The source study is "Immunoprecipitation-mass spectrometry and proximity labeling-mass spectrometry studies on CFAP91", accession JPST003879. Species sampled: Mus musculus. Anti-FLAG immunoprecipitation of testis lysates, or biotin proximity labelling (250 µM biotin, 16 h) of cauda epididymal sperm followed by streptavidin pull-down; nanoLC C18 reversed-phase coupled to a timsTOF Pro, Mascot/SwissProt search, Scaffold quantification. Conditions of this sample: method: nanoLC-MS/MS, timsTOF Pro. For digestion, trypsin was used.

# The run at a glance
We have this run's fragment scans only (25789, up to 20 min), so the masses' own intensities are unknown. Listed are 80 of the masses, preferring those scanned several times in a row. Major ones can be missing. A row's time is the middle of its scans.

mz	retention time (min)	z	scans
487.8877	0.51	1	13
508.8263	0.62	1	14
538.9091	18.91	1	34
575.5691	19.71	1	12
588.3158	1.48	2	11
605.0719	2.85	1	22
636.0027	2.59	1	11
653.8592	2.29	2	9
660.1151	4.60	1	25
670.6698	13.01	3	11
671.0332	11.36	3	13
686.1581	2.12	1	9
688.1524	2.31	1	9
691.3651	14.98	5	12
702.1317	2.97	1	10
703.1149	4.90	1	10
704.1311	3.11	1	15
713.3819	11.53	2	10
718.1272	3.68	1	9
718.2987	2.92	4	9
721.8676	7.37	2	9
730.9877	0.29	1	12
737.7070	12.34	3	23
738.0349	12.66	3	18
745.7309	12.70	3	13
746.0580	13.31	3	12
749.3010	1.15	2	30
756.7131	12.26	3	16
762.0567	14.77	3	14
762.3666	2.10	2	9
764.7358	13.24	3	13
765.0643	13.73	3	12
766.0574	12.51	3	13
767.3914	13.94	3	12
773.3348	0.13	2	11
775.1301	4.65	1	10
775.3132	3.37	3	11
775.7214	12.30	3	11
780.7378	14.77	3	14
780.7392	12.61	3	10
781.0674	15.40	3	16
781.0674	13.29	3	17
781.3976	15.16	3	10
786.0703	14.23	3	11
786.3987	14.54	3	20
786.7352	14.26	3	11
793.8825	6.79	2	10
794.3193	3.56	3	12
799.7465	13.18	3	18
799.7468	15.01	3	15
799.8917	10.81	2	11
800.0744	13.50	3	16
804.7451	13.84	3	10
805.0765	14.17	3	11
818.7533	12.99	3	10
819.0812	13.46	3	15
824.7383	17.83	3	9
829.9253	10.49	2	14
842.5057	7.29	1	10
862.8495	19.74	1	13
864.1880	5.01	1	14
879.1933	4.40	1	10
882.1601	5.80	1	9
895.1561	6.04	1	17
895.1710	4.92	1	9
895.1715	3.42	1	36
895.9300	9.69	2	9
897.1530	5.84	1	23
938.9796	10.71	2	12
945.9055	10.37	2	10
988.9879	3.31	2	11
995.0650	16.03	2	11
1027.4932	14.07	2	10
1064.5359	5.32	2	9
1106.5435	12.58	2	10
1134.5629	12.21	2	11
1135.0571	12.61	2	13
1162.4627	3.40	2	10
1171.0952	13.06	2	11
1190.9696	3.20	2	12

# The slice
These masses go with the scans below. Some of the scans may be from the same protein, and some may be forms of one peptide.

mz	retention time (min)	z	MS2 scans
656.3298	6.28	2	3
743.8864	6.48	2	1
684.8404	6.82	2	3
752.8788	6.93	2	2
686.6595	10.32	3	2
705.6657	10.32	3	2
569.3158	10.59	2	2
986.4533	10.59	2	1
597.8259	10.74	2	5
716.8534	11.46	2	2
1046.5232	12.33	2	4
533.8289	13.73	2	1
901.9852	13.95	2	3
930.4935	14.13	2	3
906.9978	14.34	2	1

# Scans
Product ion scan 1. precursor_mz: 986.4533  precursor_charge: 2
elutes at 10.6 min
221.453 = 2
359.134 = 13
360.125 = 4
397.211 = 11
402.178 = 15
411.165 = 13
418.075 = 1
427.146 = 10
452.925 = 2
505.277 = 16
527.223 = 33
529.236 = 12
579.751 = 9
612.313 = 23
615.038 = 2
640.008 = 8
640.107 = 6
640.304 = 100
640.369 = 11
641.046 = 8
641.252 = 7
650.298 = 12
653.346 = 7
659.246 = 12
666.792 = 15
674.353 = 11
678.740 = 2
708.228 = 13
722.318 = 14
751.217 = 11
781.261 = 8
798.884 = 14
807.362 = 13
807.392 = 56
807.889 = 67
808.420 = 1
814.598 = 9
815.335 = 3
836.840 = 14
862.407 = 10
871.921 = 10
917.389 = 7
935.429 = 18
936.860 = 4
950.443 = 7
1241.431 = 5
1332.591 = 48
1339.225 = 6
Putative peptide: [Carbamidomethyl]-WDPAIPSC[Carbamidomethyl]QADSGLQNR
Reliability: tentative
Not ruled out: nothing close
From: Zona pellucida sperm-binding protein 3 receptor (Zp3r, Q60736), if the peptide is right
Fragment annotation: b2 = 359.134; b4 = 527.223; a5 = 612.313; b5 = 640.304; internal PSC[Carbamidomethyl]QAD = 659.246; y12^2 = 666.792; y6 = 674.353; y15-NH3^2 = 798.884; y15^2 = 807.392; y15^2 M+1 = 807.889; y12 = 1332.591

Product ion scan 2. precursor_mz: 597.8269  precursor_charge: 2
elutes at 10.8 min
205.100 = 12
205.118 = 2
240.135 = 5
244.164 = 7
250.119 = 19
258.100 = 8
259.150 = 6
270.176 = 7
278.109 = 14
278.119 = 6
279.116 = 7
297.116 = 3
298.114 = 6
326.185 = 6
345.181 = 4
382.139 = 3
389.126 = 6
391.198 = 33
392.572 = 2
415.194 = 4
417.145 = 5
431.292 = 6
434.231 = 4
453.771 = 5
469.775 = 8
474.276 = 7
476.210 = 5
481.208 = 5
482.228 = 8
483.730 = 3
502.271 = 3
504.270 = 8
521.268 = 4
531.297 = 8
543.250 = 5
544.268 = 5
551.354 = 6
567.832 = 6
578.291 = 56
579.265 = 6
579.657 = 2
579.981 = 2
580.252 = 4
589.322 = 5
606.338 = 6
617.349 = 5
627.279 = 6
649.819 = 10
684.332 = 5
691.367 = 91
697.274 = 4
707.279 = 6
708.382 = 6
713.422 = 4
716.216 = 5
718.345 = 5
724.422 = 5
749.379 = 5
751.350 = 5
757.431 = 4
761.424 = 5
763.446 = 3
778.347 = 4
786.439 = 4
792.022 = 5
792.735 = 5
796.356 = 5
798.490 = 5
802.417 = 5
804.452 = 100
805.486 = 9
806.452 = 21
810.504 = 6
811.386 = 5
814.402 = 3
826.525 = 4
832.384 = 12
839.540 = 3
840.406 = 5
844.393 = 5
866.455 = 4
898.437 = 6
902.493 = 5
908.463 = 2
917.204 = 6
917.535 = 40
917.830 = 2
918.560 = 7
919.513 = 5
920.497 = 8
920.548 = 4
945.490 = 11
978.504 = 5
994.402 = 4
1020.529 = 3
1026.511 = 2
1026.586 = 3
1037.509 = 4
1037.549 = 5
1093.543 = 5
Putative peptide: [Carbamidomethyl]-GYLLIGSATSR
Reliability: fair
Not ruled out: nothing close
From: Zona pellucida sperm-binding protein 3 receptor (Zp3r, Q60736), if the peptide is right
Fragment annotation: a2 = 250.119; b2 = 278.109; y3-H2O = 345.181; b3 = 391.198; y4 = 434.231; b4 = 504.270; y5 = 521.268; y6 = 578.291; prec-NH3^2 = 589.322; y7 = 691.367; b7 = 761.424; y8-H2O = 786.439; y8 = 804.452; y9 = 917.535; b10 = 1020.529

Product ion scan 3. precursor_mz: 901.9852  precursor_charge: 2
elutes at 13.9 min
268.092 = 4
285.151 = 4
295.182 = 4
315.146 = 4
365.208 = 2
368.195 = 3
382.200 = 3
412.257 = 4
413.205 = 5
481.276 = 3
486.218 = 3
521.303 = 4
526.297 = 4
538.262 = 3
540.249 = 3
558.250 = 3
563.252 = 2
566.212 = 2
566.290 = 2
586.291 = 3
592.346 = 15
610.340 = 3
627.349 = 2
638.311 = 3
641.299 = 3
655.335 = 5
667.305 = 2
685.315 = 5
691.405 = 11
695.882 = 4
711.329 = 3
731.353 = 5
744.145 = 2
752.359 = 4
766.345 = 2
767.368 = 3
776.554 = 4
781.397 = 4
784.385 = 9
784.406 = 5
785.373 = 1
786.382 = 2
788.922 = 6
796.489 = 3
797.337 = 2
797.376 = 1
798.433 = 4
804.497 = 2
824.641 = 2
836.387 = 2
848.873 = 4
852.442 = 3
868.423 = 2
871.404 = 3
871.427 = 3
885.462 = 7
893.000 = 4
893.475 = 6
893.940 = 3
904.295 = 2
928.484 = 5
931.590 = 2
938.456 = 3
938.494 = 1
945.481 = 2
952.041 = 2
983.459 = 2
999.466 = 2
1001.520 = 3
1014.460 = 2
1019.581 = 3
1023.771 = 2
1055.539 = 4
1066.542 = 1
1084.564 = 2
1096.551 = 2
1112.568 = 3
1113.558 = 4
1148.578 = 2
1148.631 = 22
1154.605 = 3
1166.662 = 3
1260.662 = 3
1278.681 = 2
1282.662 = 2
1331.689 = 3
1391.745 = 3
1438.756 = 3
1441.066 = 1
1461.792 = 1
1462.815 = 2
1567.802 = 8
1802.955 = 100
Putative peptide: VQGGALEESQLVAGVAFK
Reliability: firm
Not ruled out: nothing close
From: T-complex protein 1 subunit eta (Cct7, P80313)
Fragment annotation: b3 = 285.151; internal QLVA = 412.257; y5 = 521.303; b6 = 526.297; y6 = 592.346; b7-NH3 = 638.311; b7 = 655.335; y7 = 691.405; y13^2 = 695.882; b8-NH3 = 767.368; b8 = 784.385; y8 = 804.497; y17^2 = 852.442; b9 = 871.404; prec-NH3^2 = 893.475; b10 = 999.466; y10 = 1019.581; a11 = 1084.564; b11 = 1112.568; y11 = 1148.631; y12-NH3 = 1260.662; b13 = 1282.662; b15 = 1438.756; y14 = 1461.792; prec = 1802.955

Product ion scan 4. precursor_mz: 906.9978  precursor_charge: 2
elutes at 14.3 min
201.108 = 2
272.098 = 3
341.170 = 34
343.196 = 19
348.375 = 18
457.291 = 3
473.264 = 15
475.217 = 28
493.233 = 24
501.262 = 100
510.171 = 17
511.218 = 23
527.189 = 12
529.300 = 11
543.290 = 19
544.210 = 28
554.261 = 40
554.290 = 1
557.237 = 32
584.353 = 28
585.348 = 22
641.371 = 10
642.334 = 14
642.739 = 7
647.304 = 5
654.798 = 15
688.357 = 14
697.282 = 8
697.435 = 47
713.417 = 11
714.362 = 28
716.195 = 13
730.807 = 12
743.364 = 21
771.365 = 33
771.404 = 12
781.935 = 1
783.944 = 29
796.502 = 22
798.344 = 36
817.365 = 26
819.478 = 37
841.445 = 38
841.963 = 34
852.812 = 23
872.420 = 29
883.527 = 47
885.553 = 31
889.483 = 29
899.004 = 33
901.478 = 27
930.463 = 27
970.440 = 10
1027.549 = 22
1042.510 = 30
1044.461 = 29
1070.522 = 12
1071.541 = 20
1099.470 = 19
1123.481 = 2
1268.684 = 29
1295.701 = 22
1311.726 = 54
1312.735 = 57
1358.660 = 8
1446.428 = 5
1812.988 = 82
Putative peptide: unidentified

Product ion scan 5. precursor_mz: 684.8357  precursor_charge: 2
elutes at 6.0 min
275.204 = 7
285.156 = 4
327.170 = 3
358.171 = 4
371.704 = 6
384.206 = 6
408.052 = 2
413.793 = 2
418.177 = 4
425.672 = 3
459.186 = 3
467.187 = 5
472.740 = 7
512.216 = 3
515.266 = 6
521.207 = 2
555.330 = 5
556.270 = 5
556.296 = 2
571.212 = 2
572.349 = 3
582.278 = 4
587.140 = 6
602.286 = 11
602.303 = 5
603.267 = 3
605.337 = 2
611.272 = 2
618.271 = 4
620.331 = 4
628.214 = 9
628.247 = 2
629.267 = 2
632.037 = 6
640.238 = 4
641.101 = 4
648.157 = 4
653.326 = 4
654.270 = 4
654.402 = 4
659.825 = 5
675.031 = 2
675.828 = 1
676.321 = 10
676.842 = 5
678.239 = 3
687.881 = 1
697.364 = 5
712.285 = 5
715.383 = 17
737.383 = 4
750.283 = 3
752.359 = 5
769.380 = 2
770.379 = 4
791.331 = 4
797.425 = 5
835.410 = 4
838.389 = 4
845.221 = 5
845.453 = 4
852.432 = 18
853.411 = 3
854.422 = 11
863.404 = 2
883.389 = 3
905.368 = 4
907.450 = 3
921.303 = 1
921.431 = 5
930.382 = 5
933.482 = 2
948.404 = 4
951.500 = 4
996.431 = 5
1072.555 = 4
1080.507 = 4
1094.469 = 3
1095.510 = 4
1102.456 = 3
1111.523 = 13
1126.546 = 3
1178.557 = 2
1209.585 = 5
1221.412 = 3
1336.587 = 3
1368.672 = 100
Putative peptide: [Carbamidomethyl]-LSC[Carbamidomethyl]VHISPENR
Reliability: fair
Not ruled out: nothing close
From: Sperm acrosome membrane-associated protein 1 (Spaca1, Q9DA48), if the peptide is right
Fragment annotation: b3 = 418.177; y4 = 515.266; y9^2 = 556.270; y5 = 602.286; prec-H2O^2 = 675.828; prec-NH3^2 = 676.321; y6-H2O = 697.364; y6 = 715.383; y7-NH3 = 835.410; y7 = 852.432; b7 = 854.422; y8-H2O = 933.482; y8 = 951.500; b9 = 1080.507; y9 = 1111.523; prec = 1368.672

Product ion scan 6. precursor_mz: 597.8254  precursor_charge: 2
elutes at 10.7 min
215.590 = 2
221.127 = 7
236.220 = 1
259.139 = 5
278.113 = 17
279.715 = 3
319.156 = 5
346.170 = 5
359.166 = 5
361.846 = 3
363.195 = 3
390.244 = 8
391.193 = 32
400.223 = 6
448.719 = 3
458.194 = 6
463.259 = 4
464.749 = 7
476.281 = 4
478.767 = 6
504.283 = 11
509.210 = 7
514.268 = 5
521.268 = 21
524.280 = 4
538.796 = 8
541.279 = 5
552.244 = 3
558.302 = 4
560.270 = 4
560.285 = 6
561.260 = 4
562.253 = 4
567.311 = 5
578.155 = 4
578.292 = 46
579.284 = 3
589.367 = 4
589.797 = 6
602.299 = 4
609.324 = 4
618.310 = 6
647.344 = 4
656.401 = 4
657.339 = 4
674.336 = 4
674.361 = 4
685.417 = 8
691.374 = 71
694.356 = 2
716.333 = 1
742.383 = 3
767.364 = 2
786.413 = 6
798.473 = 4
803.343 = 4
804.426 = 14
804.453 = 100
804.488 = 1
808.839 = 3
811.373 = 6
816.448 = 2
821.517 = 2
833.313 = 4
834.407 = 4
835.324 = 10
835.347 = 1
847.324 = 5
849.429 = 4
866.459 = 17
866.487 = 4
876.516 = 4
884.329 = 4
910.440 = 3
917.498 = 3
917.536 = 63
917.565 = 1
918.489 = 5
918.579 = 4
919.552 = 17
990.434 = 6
Putative peptide: [Carbamidomethyl]-GYLLIGSATSR
Reliability: fair
Not ruled out: nothing close
From: Zona pellucida sperm-binding protein 3 receptor (Zp3r, Q60736), if the peptide is right
Fragment annotation: b2 = 278.113; y3-NH3 = 346.170; y3 = 363.195; b3 = 391.193; b4 = 504.283; y5 = 521.268; y6-H2O = 560.285; y6-NH3 = 561.260; y6 = 578.292; y7-NH3 = 674.336; y7 = 691.374; y8 = 804.453; y9 = 917.536

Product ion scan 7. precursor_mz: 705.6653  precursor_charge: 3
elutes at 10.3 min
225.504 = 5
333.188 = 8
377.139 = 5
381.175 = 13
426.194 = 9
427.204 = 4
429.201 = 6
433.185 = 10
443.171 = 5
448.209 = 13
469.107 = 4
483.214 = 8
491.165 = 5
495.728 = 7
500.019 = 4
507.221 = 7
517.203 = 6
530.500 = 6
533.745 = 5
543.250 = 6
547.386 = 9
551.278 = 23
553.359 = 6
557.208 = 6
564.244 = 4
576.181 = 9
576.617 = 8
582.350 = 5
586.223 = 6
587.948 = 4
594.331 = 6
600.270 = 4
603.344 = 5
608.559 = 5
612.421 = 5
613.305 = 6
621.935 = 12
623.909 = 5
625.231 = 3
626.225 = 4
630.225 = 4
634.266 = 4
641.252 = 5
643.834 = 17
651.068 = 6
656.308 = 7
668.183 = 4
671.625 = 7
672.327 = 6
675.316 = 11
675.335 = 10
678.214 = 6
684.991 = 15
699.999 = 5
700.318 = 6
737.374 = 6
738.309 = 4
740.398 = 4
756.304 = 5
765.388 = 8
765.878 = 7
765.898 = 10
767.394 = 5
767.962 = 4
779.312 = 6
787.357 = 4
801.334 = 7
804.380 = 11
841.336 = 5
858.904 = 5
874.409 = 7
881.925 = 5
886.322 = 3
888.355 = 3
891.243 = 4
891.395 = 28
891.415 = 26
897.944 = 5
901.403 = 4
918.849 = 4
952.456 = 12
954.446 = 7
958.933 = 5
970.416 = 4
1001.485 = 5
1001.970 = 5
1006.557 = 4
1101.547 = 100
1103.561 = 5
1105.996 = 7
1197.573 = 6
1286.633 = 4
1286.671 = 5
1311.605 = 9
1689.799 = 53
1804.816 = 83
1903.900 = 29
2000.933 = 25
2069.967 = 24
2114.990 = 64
Putative peptide: [Carbamidomethyl]-GPVDC[Carbamidomethyl]GWGKPISENLDSAR
Reliability: fair
Not ruled out: nothing close
From: Sperm acrosome membrane-associated protein 1 (Spaca1, Q9DA48), if the peptide is right
Fragment annotation: y3 = 333.188; b4 = 426.194; y4 = 448.209; y10^2 = 551.278; b5 = 586.223; b6-H2O = 625.231; y12^2 = 643.834; b12^2 = 656.308; y6 = 675.335; prec-NH3^3 = 699.999; y14^2 = 765.388; y7-NH3 = 787.357; y7 = 804.380; y8 = 891.415; y17^2 = 952.456; y10 = 1101.547; y12 = 1286.671; b12 = 1311.605; y15 = 1689.799; y16 = 1804.816; y17 = 1903.900; y18 = 2000.933; prec = 2114.990

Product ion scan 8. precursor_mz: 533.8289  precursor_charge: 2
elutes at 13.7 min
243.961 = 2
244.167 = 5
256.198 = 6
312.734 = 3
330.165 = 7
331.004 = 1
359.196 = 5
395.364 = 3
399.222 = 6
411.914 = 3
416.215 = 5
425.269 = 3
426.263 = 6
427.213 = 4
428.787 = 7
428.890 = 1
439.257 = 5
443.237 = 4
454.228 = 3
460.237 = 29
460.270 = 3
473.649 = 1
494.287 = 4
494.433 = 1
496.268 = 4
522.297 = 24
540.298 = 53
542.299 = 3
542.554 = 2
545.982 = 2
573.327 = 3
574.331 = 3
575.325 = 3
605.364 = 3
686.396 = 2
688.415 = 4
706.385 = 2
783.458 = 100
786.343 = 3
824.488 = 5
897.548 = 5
Putative peptide: LAVPIIDTPK
Reliability: firm
Not ruled out: nothing close
From: Serine protease 27 (Prss27, Q8BJR6)
Fragment annotation: y2 = 244.167; a3 = 256.198; internal IDT = 330.165; internal PIID = 439.257; y4 = 460.237; internal PIIDT = 540.298; y5 = 573.327; y6 = 686.396; y7 = 783.458

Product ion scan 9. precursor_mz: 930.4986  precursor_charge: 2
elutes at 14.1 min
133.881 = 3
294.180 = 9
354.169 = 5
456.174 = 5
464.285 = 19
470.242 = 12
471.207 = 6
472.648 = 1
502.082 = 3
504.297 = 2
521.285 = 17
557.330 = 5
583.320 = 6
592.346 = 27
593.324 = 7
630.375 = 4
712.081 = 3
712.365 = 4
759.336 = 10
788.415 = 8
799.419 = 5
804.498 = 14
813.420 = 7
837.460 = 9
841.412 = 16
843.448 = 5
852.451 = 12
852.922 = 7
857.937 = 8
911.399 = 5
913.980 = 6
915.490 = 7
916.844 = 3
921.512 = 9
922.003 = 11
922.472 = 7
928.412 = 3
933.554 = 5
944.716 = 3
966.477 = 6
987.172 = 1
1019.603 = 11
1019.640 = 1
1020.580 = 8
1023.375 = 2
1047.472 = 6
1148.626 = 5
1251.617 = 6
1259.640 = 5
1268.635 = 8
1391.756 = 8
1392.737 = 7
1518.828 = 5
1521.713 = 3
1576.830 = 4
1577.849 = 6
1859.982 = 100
Relative to scan 3, the neutral mass is about 57.03 Da heavier. The peaks in common include that scan's y6, y8, y10, y11 and y17^2. Shifted by that mass: that scan's b6 to 583.320, b7 to 712.365, b8 to 841.412, y14 to 1518.828 (y15 here).
Putative peptide: [Carbamidomethyl]-VQGGALEESQLVAGVAFK
Reliability: good
Not ruled out: nothing close
From: T-complex protein 1 subunit eta (Cct7, P80313)
Fragment annotation: y2 = 294.180; y4 = 464.285; b5 = 470.242; b6 = 583.320; y6 = 592.346; b7 = 712.365; y16^2 = 788.415; y8 = 804.498; b8 = 841.412; y17-H2O^2 = 843.448; y17^2 = 852.451; b9-NH3 = 911.399; y10 = 1019.603; y11 = 1148.626; b12-NH3 = 1251.617; y12-H2O = 1259.640; b12 = 1268.635; y15 = 1518.828; prec = 1859.982

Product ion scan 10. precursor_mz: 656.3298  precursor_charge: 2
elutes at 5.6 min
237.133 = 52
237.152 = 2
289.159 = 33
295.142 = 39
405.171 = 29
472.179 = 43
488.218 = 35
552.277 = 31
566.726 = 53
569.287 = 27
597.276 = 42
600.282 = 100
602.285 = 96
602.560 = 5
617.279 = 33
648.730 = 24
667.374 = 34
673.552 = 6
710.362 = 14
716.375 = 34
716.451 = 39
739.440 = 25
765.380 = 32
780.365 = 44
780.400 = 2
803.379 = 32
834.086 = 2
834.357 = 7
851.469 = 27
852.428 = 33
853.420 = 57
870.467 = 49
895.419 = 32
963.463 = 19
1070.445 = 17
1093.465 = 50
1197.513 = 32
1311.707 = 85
Putative peptide: LSC[Carbamidomethyl]VHISPENR
Reliability: good
Not ruled out: nothing close
From: Sperm acrosome membrane-associated protein 1 (Spaca1, Q9DA48)
Fragment annotation: y2 = 289.159; b5 = 597.276; y5 = 602.285; b6 = 710.362; y7 = 852.428

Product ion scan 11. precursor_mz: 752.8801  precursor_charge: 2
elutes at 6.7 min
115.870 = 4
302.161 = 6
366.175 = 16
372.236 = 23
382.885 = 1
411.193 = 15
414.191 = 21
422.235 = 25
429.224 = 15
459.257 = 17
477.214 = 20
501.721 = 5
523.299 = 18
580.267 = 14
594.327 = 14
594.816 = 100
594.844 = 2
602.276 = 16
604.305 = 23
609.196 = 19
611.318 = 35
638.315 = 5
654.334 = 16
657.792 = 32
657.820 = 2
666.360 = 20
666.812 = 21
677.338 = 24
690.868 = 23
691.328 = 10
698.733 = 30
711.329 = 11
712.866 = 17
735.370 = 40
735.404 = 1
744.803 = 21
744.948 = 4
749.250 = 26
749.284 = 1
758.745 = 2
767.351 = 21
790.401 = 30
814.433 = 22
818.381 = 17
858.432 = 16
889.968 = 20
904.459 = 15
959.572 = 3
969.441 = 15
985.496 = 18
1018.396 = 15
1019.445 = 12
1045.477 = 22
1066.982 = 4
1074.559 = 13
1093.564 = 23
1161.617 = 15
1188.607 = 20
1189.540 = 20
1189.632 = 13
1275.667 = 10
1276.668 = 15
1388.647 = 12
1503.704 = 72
Putative peptide: [Carbamidomethyl]-ATSPSTLVSTGPSSR
Reliability: tentative
Not ruled out: nothing close
From: Microtubule-associated protein 4 (Map4, P27546), if the peptide is right
Fragment annotation: b4 = 414.191; y12^2 = 594.816; b6 = 602.276; y6 = 604.305; y7 = 691.328; y8 = 790.401; b8 = 814.433; y11-NH3 = 1074.559; y12 = 1188.607; y13 = 1275.667; y13 M+1 = 1276.668

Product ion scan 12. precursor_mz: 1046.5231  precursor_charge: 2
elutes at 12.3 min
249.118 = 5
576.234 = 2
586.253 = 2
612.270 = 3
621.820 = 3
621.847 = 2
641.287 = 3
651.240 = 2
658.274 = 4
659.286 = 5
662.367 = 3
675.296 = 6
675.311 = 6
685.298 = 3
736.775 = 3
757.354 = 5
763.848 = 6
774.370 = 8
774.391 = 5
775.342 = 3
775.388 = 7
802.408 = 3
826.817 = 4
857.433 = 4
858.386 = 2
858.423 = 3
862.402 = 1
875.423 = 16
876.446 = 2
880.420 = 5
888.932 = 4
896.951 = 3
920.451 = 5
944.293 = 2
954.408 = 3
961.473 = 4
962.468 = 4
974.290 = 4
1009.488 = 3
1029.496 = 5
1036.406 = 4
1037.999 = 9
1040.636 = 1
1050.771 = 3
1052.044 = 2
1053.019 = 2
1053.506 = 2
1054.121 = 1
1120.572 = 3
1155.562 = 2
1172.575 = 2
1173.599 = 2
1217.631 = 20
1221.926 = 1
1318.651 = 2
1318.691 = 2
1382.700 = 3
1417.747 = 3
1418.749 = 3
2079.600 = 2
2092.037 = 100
Putative peptide: VAEFNNVTPLSEEEVTSVK
Reliability: good
Not ruled out: nothing close
From: Microtubule-associated protein 4 (Map4, P27546)
Fragment annotation: b6-NH3 = 658.274; y6 = 662.367; b6 = 675.311; internal PLSEEE = 685.298; b7-NH3 = 757.354; b7 = 774.370; y7-NH3 = 774.391; b8-NH3 = 858.386; b8 = 875.423; y16^2 = 896.951; y8 = 920.451; y17^2 = 961.473; prec-NH3^2 = 1037.999; y10 = 1120.572; b11-NH3 = 1155.562; b11 = 1172.575; y11 = 1217.631; y12 = 1318.691; y13 = 1417.747; y13 M+1 = 1418.749; prec = 2092.037

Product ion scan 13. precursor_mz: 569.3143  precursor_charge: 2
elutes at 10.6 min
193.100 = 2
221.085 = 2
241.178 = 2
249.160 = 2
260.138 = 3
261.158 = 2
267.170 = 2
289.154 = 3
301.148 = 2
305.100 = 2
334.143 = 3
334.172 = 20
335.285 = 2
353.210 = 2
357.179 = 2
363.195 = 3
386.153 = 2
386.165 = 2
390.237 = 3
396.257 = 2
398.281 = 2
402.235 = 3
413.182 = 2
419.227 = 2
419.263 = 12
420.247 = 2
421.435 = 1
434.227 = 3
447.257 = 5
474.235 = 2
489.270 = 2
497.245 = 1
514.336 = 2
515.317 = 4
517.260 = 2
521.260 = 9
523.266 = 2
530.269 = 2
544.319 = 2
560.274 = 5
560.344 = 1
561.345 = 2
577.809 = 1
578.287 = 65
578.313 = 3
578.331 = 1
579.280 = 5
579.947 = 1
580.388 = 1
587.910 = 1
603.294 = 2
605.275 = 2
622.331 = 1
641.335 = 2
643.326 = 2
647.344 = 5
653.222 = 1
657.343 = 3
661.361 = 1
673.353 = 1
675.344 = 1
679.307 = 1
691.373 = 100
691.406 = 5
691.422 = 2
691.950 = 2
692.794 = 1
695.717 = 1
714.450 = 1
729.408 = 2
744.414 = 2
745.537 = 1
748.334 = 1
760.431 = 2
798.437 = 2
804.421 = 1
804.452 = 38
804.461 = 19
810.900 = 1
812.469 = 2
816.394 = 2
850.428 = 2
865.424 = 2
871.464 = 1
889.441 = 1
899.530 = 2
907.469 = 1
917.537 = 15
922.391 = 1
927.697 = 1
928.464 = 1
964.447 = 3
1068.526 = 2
Putative peptide: GYLLIGSATSR
Reliability: firm
Not ruled out: nothing close
From: Zona pellucida sperm-binding protein 3 receptor (Zp3r, Q60736)
Fragment annotation: a2 = 193.100; b3 = 334.172; y3 = 363.195; internal YLL = 390.237; a4 = 419.263; y4 = 434.227; b4 = 447.257; y5 = 521.260; y6-H2O = 560.274; b5 = 560.344; y6 = 578.287; y7-H2O = 673.353; y7 = 691.373; y8 = 804.461; y9-H2O = 899.530; y9 = 917.537

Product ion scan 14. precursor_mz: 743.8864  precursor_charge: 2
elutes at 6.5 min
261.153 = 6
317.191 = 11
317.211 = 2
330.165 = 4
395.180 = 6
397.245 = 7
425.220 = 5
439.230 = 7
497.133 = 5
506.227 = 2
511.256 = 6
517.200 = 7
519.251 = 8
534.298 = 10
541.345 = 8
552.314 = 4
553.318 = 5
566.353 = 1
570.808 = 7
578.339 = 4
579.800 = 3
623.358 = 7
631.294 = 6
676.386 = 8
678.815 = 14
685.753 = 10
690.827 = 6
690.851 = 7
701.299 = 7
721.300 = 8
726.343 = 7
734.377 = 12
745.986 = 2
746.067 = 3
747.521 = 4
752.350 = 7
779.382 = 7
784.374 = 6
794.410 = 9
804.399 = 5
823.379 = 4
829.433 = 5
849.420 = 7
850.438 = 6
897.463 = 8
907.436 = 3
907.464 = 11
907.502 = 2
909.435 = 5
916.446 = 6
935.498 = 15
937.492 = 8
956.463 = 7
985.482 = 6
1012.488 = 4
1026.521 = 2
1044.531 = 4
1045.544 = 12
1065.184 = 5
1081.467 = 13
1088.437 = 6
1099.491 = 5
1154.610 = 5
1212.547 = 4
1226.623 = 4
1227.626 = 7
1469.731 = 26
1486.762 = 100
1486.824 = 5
Putative peptide: LTDIHGNALQYNK
Reliability: good
Not ruled out: nothing close
From: 3'(2'),5'-bisphosphate nucleotidase 1 (Bpnt1, Q9Z0S1)
Fragment annotation: y2 = 261.153; b3 = 330.165; b8-H2O = 804.399; y7 = 850.438; y8 = 907.464; a9 = 907.502; b9 = 935.498; y9 = 1044.531; b10-H2O = 1045.544; b11 = 1226.623; prec = 1486.762

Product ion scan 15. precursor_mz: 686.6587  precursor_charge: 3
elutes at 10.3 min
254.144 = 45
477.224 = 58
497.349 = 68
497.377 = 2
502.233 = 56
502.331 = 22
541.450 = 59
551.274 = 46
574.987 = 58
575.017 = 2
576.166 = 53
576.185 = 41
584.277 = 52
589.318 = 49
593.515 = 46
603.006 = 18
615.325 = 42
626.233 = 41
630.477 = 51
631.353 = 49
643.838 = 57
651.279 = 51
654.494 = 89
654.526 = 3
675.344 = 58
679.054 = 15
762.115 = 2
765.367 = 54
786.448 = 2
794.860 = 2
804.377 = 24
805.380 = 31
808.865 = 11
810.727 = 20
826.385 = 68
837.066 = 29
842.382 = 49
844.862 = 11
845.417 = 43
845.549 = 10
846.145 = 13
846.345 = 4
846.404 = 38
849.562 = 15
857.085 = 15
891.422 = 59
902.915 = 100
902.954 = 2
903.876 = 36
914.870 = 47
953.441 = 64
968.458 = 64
Putative peptide: GPVDC[Carbamidomethyl]GWGKPISENLDSAR
Reliability: good
Not ruled out: nothing close
From: Sperm acrosome membrane-associated protein 1 (Spaca1, Q9DA48)
Fragment annotation: y10^2 = 551.274; b11^2 = 584.277; y11^2 = 615.325; y12^2 = 643.838; y6 = 675.344; y7 = 804.377; y15^2 = 845.417; y8 = 891.422; y16^2 = 902.915

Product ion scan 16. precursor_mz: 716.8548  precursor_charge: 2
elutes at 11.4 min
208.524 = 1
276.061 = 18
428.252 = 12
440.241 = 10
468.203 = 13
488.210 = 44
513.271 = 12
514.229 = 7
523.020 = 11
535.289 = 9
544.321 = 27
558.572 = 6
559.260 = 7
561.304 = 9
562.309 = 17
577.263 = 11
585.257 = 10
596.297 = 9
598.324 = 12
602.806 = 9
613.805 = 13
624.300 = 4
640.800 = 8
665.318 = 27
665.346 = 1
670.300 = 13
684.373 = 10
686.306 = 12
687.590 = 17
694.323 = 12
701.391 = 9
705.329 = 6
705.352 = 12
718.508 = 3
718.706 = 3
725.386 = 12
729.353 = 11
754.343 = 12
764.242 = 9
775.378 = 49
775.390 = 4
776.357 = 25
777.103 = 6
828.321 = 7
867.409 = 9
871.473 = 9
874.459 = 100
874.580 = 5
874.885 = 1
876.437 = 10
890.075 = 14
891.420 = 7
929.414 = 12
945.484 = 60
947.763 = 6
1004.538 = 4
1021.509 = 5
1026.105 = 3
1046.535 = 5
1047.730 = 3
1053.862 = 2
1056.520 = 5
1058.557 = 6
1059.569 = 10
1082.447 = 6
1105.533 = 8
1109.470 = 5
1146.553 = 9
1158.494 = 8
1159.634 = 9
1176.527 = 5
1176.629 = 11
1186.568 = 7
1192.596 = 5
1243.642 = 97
Putative peptide: DC[Carbamidomethyl]VLAVAC[Carbamidomethyl]QQLR
Reliability: firm
Not ruled out: nothing close
From: Tubulin-specific chaperone C (Tbcc, Q8VCN9)
Fragment annotation: b2 = 276.061; b4 = 488.210; y4 = 544.321; b5 = 559.260; b7 = 729.353; y6 = 775.390; y7 = 874.459; y8 = 945.484; y9 = 1058.557

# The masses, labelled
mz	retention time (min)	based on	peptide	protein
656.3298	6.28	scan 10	LSC[Carbamidomethyl]VHISPENR	Spaca1
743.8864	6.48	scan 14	LTDIHGNALQYNK	Bpnt1
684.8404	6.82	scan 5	[Carbamidomethyl]-LSC[Carbamidomethyl]VHISPENR (uncertain)	Spaca1, if the peptide is right
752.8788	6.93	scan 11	[Carbamidomethyl]-ATSPSTLVSTGPSSR (uncertain)	Map4, if the peptide is right
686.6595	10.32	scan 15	GPVDC[Carbamidomethyl]GWGKPISENLDSAR	Spaca1
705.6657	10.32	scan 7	[Carbamidomethyl]-GPVDC[Carbamidomethyl]GWGKPISENLDSAR (uncertain)	Spaca1, if the peptide is right
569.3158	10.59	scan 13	GYLLIGSATSR	Zp3r
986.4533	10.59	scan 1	[Carbamidomethyl]-WDPAIPSC[Carbamidomethyl]QADSGLQNR (only a guess)	Zp3r, if the peptide is right
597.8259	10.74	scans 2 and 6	[Carbamidomethyl]-GYLLIGSATSR (uncertain)	Zp3r, if the peptide is right
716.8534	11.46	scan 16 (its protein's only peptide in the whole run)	DC[Carbamidomethyl]VLAVAC[Carbamidomethyl]QQLR	Tbcc (rests on one peptide)
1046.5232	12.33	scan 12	VAEFNNVTPLSEEEVTSVK	Map4
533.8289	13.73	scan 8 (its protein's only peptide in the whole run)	LAVPIIDTPK	Prss27 (rests on one peptide)
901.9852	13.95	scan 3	VQGGALEESQLVAGVAFK	Cct7
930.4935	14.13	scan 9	[Carbamidomethyl]-VQGGALEESQLVAGVAFK	Cct7
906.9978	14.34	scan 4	unlabelled	-

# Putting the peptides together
- Scans 10 and 15: 2 peptides of Sperm acrosome membrane-associated protein 1 (Spaca1, Q9DA48). These scans cover residues 127-156 of its 305 residues. Scans 5 and 7 may belong here too.